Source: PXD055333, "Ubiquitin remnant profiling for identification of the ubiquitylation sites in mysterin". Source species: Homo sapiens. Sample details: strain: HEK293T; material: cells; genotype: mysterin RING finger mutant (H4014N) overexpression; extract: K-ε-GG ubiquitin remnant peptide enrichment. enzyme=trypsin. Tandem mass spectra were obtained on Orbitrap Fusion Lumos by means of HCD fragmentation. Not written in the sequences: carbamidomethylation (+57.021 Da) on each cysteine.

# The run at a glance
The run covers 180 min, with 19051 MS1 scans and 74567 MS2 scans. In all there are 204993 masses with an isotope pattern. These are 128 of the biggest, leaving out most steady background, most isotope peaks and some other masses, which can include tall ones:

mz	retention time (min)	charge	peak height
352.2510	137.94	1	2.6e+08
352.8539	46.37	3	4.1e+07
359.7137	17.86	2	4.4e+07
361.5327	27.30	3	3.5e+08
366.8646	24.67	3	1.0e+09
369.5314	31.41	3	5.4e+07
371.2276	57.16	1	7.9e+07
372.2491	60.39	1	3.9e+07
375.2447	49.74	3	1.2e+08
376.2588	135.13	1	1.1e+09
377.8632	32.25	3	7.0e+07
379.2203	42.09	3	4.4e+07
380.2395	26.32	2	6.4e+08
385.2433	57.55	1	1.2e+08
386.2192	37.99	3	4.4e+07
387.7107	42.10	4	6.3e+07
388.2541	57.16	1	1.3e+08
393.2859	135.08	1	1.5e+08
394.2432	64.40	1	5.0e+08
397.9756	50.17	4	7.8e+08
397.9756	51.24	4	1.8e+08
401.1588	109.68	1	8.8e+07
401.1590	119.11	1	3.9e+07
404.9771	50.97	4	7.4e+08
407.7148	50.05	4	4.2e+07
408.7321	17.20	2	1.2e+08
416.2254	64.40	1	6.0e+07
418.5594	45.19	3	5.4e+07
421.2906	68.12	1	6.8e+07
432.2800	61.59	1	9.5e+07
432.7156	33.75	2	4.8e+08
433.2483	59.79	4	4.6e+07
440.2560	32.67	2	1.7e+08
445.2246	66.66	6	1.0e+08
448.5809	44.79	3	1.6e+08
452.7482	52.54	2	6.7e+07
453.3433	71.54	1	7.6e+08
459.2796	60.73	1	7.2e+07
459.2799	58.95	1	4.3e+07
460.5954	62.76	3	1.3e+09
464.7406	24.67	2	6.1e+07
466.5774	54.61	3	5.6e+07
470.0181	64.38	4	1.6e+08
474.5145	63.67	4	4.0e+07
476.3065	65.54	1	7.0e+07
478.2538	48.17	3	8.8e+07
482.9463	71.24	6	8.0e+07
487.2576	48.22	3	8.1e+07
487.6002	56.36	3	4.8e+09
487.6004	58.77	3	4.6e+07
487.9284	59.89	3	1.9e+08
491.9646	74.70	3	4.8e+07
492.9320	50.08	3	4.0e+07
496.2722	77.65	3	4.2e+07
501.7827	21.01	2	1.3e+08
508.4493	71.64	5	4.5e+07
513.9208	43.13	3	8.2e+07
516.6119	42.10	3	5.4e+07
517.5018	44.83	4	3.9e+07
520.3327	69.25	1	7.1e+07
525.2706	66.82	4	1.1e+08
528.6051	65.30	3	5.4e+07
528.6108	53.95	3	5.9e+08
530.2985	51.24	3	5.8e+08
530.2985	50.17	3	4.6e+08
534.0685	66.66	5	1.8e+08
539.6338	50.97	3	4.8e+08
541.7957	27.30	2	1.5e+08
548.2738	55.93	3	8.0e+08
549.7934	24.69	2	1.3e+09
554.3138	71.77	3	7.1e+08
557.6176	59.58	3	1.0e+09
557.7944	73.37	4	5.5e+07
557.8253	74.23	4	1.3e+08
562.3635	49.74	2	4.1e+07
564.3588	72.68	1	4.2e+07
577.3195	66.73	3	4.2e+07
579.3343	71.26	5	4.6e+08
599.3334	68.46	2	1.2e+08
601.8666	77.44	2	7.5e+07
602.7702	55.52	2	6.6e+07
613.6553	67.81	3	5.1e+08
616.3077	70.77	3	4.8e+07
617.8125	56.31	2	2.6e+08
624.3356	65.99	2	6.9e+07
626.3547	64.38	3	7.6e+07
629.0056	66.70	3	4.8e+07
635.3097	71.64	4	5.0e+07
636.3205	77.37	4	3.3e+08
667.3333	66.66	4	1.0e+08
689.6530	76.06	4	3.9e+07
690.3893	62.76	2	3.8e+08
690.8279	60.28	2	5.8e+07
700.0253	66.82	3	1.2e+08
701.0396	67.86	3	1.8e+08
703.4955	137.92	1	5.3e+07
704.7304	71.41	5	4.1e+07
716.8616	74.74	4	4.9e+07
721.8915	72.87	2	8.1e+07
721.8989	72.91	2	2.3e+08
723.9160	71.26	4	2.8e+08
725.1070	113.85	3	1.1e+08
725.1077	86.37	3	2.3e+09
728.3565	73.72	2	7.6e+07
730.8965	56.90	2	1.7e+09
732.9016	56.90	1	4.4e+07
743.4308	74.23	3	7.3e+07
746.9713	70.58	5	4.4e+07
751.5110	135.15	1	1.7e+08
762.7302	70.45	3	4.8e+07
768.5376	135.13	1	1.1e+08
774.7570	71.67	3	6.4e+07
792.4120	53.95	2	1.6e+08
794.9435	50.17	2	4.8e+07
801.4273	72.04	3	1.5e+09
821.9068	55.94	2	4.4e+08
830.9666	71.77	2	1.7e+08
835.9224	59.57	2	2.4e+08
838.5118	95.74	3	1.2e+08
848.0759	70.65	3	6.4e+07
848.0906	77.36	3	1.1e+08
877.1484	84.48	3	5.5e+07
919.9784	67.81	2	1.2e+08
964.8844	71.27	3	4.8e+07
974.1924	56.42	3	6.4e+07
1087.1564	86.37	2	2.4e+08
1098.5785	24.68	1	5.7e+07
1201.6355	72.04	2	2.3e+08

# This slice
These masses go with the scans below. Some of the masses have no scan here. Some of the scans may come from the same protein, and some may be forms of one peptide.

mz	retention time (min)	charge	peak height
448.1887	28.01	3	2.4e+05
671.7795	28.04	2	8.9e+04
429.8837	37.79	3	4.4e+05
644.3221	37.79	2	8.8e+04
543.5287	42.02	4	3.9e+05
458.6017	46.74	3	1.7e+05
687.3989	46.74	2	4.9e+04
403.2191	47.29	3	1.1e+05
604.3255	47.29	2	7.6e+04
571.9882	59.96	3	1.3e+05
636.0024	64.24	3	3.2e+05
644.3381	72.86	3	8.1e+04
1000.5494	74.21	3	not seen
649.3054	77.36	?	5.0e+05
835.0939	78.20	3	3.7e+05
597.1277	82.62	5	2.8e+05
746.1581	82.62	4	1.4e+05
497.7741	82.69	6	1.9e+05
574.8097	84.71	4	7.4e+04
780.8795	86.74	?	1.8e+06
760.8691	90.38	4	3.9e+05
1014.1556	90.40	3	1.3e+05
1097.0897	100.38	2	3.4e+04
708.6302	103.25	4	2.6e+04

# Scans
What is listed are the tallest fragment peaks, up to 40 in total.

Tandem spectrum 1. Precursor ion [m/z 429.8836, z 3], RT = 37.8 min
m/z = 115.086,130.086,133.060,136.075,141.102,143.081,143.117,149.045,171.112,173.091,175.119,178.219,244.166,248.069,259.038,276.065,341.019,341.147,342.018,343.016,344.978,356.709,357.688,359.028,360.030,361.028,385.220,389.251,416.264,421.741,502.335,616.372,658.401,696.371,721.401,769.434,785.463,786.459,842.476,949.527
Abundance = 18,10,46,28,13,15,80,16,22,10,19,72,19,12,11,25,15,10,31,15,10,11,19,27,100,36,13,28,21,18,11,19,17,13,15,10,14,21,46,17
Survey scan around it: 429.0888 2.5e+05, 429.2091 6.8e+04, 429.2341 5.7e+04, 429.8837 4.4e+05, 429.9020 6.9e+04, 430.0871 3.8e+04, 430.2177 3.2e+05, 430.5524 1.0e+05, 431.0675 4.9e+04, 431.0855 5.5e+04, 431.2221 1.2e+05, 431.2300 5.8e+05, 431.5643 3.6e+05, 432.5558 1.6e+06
Rank 1: AVDCPENIK(+114.04)K
How sure: 95%
Source protein: Serine/threonine-protein kinase Chk1 (CHEK1, O14757)
Matched peaks: a2 143.117, y6 842.476, y2 389.251, b2 171.112, y4 616.372, y6^2+ 421.741, int PENIK(+114.04) 696.371, y3 502.335, y1-NH3 130.086, int PEN 341.147

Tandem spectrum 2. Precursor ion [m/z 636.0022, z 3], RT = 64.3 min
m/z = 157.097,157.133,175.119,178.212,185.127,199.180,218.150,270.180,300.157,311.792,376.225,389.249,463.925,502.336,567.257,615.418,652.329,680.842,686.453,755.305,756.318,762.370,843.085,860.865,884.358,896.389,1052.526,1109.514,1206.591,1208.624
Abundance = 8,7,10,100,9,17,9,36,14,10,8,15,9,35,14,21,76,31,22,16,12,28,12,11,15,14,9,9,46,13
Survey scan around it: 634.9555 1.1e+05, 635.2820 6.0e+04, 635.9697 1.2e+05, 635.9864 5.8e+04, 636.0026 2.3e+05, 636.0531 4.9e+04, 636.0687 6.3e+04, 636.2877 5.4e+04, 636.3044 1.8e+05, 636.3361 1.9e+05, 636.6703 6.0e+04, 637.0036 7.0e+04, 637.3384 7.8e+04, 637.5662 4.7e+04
Rank 1: GVLLYGPPGCSK(+114.04)TMIAK
How sure: 80%
Other candidates: GVLLYGPPGCSKTMIAK(+114.04) [20%]
Source protein: ATPase family gene 2 protein homolog A (AFG2A, Q8NB90)
Matched peaks, taking the likeliest candidate: y11^2+ 652.329, y10 1206.591, b3 270.180, y12^2+ 680.842, y13^2+ 762.370, y8 1052.526, y2 218.150, b2 157.097

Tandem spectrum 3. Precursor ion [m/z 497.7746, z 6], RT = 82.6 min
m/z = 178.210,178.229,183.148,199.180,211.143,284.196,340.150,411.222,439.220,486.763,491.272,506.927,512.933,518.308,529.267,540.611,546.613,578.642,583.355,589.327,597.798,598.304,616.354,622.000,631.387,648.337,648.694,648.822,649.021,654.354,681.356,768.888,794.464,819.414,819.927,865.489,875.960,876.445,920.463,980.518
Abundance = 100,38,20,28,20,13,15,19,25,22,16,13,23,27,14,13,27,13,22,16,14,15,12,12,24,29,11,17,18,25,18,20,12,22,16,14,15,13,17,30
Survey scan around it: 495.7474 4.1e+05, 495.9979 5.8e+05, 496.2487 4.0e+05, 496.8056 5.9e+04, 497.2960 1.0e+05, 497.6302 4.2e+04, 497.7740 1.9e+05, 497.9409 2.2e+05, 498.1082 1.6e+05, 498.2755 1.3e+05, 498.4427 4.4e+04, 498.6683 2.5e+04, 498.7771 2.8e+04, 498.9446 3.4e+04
Rank 1: (-17.03)-QDLVK(+114.04)AGVLPLLTGAITHHGHHTDVVR
How sure: 90%
Source protein: Armadillo repeat-containing protein 6 (ARMC6, Q6NXE6)
Matched peaks: y15^3+ 546.613, b4 439.220, y18^3+ 654.354, y14^3+ 512.933, y15^2+ 819.414, y14^2+ 768.888, a4 411.222, b5 681.356, y8 920.463, y5 589.327, y10^2+ iso1 598.304, y16^2+ 875.960, b3 340.150, y10^2+ 597.798, y9^2+ 529.267, y17^3+ 622.000, b11^2+ 616.354

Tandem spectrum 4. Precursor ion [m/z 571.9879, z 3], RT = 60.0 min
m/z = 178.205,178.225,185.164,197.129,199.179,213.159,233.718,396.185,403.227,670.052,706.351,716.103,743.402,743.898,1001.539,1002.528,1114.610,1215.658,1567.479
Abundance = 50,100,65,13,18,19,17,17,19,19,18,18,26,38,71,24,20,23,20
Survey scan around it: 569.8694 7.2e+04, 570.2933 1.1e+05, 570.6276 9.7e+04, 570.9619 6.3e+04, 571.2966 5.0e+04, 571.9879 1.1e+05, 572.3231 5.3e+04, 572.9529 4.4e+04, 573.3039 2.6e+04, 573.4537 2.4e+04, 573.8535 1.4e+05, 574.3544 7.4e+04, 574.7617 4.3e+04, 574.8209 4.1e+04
Rank 1: LVTANTIDQK(+114.04)IVER
How sure: 90%
Source protein: Lymphoid-specific helicase (HELLS, Q9NRZ9)
Matched peaks: y7 1001.539, a2 185.164, y9 1215.658, y8 1114.610, y3 403.227, b2 213.159

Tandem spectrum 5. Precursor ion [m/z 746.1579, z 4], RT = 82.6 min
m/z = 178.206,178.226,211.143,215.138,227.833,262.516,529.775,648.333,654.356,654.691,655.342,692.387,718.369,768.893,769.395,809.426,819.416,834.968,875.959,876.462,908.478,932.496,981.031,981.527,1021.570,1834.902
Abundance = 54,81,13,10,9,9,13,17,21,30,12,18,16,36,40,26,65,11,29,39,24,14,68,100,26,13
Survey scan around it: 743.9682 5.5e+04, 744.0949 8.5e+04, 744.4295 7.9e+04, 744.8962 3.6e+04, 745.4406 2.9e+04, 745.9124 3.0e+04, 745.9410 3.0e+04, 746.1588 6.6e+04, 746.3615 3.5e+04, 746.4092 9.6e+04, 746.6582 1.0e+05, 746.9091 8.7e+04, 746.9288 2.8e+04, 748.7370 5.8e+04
Same neutral mass as scan 3, in a different charge state and at about the same time. The peaks in common include that scan's y14^2+, y15^2+, y16^2+ and y18^3+.
Rank 1: (-17.03)-QDLVK(+114.04)AGVLPLLTGAITHHGHHTDVVR
How sure: 90%
Source protein: Armadillo repeat-containing protein 6 (ARMC6, Q6NXE6)
Matched peaks: y18^2+ iso1 981.527, y18^2+ 981.031, y15^2+ 819.416, y14^2+ iso1 769.395, y16^2+ iso1 876.462, y14^2+ 768.893, y18^3+ iso1 654.691, y16^2+ 875.959, b7 809.426, b9 1021.570, b8 908.478, y18^3+ 654.356, y11^2+ 648.333, y17^2+ 932.496, int LP 211.143, int LT 215.138

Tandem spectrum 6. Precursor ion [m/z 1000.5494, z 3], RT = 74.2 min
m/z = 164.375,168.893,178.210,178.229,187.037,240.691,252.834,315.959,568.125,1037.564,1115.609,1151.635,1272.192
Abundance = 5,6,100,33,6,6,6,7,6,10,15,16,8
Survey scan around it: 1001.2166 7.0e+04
Rank 1: QDLVK(+114.04)AGVLPLLTGAITHHGHHTDVVR selected as M+1
How sure: 60%
Source protein: Armadillo repeat-containing protein 6 (ARMC6, Q6NXE6), if the peptide is right
Matched peaks: y21^2+ 1115.609, y19^2+ 1037.564, y23^2+ 1272.192

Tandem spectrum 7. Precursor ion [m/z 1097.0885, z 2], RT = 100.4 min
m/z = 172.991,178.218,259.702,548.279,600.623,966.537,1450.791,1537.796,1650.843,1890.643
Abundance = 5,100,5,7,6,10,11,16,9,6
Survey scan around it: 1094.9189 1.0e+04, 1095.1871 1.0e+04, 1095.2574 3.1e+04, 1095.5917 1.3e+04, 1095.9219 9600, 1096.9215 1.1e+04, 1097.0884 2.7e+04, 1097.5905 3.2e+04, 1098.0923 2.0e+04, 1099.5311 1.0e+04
Rank 1: NFPALLSTGEFLK(+114.04)LPFER
How sure: 60%
Source protein: Kelch-like protein 9 (KLHL9, Q9P2J3) (or a close relative), if the peptide is right
Matched peaks: y12 1537.796, y11 1450.791, y16^2+ 966.537, y4 548.279

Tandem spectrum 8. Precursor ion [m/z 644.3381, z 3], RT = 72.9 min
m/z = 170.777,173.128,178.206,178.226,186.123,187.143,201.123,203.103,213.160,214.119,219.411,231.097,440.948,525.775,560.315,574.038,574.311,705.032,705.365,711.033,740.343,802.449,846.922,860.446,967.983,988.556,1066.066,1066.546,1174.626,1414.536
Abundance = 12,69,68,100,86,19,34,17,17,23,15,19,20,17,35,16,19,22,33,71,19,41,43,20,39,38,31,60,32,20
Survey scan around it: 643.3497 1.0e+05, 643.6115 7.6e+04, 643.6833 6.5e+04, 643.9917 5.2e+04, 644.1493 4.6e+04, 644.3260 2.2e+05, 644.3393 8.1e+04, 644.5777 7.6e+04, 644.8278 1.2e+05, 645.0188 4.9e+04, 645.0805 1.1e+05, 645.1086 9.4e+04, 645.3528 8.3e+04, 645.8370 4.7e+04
Rank 1: SLENAIEWSVK(+114.04)SGQIR
How sure: 90%
Source protein: Protein phosphatase methylesterase 1 (PPME1, Q9Y570)
Matched peaks: a2 173.128, y6 802.449, y8 988.556, y5 560.315, b2 201.123, y9 1174.626, b7-NH3 740.343

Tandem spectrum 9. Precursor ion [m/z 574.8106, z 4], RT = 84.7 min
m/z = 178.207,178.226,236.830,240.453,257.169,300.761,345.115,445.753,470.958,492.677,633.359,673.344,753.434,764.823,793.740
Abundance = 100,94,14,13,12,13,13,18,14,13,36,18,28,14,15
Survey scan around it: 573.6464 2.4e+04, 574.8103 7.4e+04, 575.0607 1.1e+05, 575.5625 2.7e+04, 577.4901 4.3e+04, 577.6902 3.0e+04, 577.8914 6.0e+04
Rank 1: FFHQLMAGVVYLHGIGITHR
How sure: 60%
Source protein: Serine/threonine-protein kinase Chk1 (CHEK1, O14757), if the peptide is right
Matched peaks: y11^2+ 633.359, y7 753.434, b5 673.344, y8^2+ 445.753

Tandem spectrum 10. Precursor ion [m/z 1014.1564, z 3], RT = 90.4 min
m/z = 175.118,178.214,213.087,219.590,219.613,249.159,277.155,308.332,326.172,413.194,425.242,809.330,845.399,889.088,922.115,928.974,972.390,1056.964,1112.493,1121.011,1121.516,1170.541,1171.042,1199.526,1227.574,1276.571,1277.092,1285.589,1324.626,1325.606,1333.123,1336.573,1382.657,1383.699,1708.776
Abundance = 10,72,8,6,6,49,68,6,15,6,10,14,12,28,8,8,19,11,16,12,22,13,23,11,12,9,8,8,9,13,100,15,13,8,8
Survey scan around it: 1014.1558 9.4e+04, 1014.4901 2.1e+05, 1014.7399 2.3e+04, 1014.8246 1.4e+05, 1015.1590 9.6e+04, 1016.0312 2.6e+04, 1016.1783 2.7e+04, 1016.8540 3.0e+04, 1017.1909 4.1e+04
Rank 1: YLVPDLVQEYIEK(+114.04)HNLYSSESEDR
How sure: 90%
Source protein: Nicotinamide/nicotinic acid mononucleotide adenylyltransferase 1 (NMNAT1, Q9HAN9)
Matched peaks: y21^2+ 1333.123, b2 277.155, a2 249.159, y21^3+ 889.088, y18^2+ iso1 1171.042, y17^2+ iso1 1121.516, y8 972.390, y17-NH3^2+ 1112.493, int PDL 326.172, y11 1336.573, y7 809.330, y18^2+ 1170.541, y22^2+ 1382.657, y17^2+ 1121.011, y16^2+ 1056.964, y10 1199.526, int LVPD 425.242, y1 175.118, y21-NH3^2+ 1324.626, int PD 213.087

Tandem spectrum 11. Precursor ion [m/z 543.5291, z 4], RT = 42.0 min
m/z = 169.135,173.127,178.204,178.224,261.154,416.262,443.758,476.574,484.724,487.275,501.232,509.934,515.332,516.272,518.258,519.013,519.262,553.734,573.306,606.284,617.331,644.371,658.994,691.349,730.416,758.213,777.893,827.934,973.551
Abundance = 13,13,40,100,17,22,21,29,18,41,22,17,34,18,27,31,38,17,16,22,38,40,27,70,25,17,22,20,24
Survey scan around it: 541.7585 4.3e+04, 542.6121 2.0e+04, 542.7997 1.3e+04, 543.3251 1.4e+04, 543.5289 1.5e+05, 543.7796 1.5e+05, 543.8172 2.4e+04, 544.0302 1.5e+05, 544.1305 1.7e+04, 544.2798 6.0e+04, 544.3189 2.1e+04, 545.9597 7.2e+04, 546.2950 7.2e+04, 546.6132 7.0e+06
Rank 1: VPFGHAHNHAK(+114.04)MIVQENK
How sure: 90%
Source protein: Armadillo repeat-containing protein 6 (ARMC6, Q6NXE6)
Matched peaks: y17^3+ 691.349, y5 617.331, y4 518.258, y16^3+ 658.994, y6 730.416, b13^2+ 777.893, y4-NH3 501.232, y2 261.154, a2 169.135

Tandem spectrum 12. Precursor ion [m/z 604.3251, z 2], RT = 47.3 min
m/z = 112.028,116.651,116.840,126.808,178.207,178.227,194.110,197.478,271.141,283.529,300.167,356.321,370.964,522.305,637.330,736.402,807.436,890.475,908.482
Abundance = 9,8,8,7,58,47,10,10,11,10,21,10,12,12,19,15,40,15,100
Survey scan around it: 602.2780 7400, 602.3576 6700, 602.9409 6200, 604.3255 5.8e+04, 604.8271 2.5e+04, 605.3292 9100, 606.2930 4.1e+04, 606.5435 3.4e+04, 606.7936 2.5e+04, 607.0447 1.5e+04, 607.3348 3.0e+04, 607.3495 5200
Rank 1: GK(+114.04)TAVDTVFR
How sure: 99%
Source protein: Kelch-like protein 9 (KLHL9, Q9P2J3) (or a close relative)
Matched peaks: y8 908.482, y7 807.436, b2 300.167, y5 637.330, y8-H2O 890.475, y6 736.402, y4 522.305

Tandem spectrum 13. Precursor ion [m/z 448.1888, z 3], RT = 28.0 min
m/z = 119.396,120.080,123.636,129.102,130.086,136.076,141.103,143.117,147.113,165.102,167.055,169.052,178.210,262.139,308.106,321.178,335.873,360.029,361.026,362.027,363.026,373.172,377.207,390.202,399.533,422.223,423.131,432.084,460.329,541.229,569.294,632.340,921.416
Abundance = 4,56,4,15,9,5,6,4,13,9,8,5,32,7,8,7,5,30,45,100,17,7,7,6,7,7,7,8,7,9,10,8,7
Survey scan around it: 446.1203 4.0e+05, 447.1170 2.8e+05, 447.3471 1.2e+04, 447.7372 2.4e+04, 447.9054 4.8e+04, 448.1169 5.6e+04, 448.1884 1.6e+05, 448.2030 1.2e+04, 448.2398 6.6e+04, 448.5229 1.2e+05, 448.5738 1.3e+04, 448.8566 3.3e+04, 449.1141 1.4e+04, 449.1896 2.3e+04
Rank 1: FCDQCK(+114.04)QDK
How sure: 99%
Source protein: Armadillo repeat-containing protein 6 (ARMC6, Q6NXE6)
Matched peaks: Imm-F 120.080, y1-H2O 129.102, y1 147.113, y1-NH3 130.086, b2 308.106, y4 632.340, y3-NH3 373.172, y2 262.139, b3 423.131, y3 390.202

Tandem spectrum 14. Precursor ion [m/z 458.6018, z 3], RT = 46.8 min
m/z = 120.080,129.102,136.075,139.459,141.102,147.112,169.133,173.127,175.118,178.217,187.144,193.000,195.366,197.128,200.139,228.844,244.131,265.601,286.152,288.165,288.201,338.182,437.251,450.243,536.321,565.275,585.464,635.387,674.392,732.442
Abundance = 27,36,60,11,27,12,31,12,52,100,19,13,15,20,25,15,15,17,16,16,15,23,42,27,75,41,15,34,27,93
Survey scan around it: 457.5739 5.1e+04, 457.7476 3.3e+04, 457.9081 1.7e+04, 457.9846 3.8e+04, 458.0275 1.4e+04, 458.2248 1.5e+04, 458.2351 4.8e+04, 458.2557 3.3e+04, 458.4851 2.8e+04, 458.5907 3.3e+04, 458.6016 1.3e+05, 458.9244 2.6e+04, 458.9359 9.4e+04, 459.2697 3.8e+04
Rank 1: IGQTK(+114.04)PVVVYR
How sure: 99%
Source protein: Lymphoid-specific helicase (HELLS, Q9NRZ9)
Matched peaks: y6 732.442, y4 536.321, Imm-Y 136.075, y1 175.118, y3 437.251, y5 635.387, int PV-CO 169.133, y2 338.182, int PV 197.128

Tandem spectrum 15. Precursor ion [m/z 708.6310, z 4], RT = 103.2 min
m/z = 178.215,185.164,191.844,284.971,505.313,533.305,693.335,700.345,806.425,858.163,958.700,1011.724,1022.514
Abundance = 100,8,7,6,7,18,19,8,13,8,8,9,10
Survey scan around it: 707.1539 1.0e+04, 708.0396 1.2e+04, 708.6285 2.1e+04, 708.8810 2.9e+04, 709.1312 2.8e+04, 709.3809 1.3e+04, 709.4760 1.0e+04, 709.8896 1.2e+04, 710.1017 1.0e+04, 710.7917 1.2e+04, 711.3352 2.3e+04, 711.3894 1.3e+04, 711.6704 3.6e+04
Rank 1: VLIEATK(+114.04)AFLDNPGILSELCGTLSR
How sure: 60%
Source protein: Armadillo repeat-containing protein 6 (ARMC6, Q6NXE6), if the peptide is right
Matched peaks: y6 693.335, y5 533.305, y7 806.425, a2 185.164

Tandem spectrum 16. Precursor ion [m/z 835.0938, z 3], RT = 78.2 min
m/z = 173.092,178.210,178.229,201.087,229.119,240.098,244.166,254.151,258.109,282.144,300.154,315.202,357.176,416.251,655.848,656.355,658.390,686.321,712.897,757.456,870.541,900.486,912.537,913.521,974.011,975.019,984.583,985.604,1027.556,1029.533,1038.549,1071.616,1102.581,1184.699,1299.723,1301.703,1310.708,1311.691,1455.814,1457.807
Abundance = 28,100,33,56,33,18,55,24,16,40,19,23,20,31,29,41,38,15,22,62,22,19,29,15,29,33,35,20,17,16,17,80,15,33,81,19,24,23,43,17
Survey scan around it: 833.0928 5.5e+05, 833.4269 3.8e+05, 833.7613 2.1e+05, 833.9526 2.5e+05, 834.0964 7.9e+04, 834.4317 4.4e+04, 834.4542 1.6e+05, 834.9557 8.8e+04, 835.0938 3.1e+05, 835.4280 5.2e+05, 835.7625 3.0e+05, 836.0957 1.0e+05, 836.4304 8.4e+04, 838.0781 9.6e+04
Rank 1: EAVEQFESQGVDLSNIVK(+114.04)TAPK
How sure: 99%
Source protein: Armadillo repeat-containing protein 6 (ARMC6, Q6NXE6)
Matched peaks: y11 1299.723, y9 1071.616, y6 757.456, b2 201.087, y2 244.166, y13 1455.814, b3-H2O 282.144, y5 658.390, y8 984.583, int VE 229.119, y10 1184.699, y4 416.251, y17^2+ 974.011, a2 173.092, y3 315.202, y7 870.541, int VEQ 357.176, b3 300.154, y16^2+ 900.486, int EQ-H2O 240.098, y18-NH3^2+ 1029.533, int EQ 258.109, b6-H2O 686.321

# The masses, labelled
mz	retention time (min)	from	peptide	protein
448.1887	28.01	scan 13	FCDQCK(+114.04)QDK	ARMC6
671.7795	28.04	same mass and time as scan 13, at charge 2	FCDQCK(+114.04)QDK	ARMC6
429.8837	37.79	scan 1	AVDCPENIK(+114.04)K	CHEK1
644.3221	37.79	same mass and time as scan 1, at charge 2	AVDCPENIK(+114.04)K	CHEK1
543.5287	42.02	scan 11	VPFGHAHNHAK(+114.04)MIVQENK	ARMC6
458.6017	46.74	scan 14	IGQTK(+114.04)PVVVYR	HELLS
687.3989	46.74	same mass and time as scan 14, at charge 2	IGQTK(+114.04)PVVVYR	HELLS
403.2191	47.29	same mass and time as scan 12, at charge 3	GK(+114.04)TAVDTVFR	KLHL9 (or a close relative)
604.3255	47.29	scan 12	GK(+114.04)TAVDTVFR	KLHL9 (or a close relative)
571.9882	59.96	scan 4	LVTANTIDQK(+114.04)IVER	HELLS
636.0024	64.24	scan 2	GVLLYGPPGCSK(+114.04)TMIAK (site uncertain)	AFG2A
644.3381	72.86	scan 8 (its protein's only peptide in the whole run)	SLENAIEWSVK(+114.04)SGQIR	PPME1 (rests on one peptide)
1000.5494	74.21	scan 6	QDLVK(+114.04)AGVLPLLTGAITHHGHHTDVVR selected as M+1 (uncertain)	ARMC6, if the peptide is right
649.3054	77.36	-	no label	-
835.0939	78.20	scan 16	EAVEQFESQGVDLSNIVK(+114.04)TAPK	ARMC6
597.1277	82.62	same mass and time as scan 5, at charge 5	(-17.03)-QDLVK(+114.04)AGVLPLLTGAITHHGHHTDVVR	ARMC6
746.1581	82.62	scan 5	(-17.03)-QDLVK(+114.04)AGVLPLLTGAITHHGHHTDVVR	ARMC6
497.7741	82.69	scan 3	(-17.03)-QDLVK(+114.04)AGVLPLLTGAITHHGHHTDVVR	ARMC6
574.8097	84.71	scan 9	FFHQLMAGVVYLHGIGITHR (uncertain)	CHEK1, if the peptide is right
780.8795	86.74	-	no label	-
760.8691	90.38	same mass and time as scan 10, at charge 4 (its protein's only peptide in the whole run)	YLVPDLVQEYIEK(+114.04)HNLYSSESEDR	NMNAT1 (rests on one peptide)
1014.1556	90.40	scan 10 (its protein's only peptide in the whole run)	YLVPDLVQEYIEK(+114.04)HNLYSSESEDR	NMNAT1 (rests on one peptide)
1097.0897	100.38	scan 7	NFPALLSTGEFLK(+114.04)LPFER (uncertain)	KLHL9 (or a close relative), if the peptide is right
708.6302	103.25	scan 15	VLIEATK(+114.04)AFLDNPGILSELCGTLSR (uncertain)	ARMC6, if the peptide is right

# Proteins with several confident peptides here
- Scans 3, 5, 11, 13 and 16: 4 peptides of Armadillo repeat-containing protein 6 (ARMC6, Q6NXE6). These scans cover residues 57-78, 117-125, 214-240 and 257-274 of its 501 residues. Scans 6 and 15 may belong here too.
- Scans 4 and 14: 2 peptides of Lymphoid-specific helicase (HELLS, Q9NRZ9). These scans cover residues 711-735 of its 838 residues.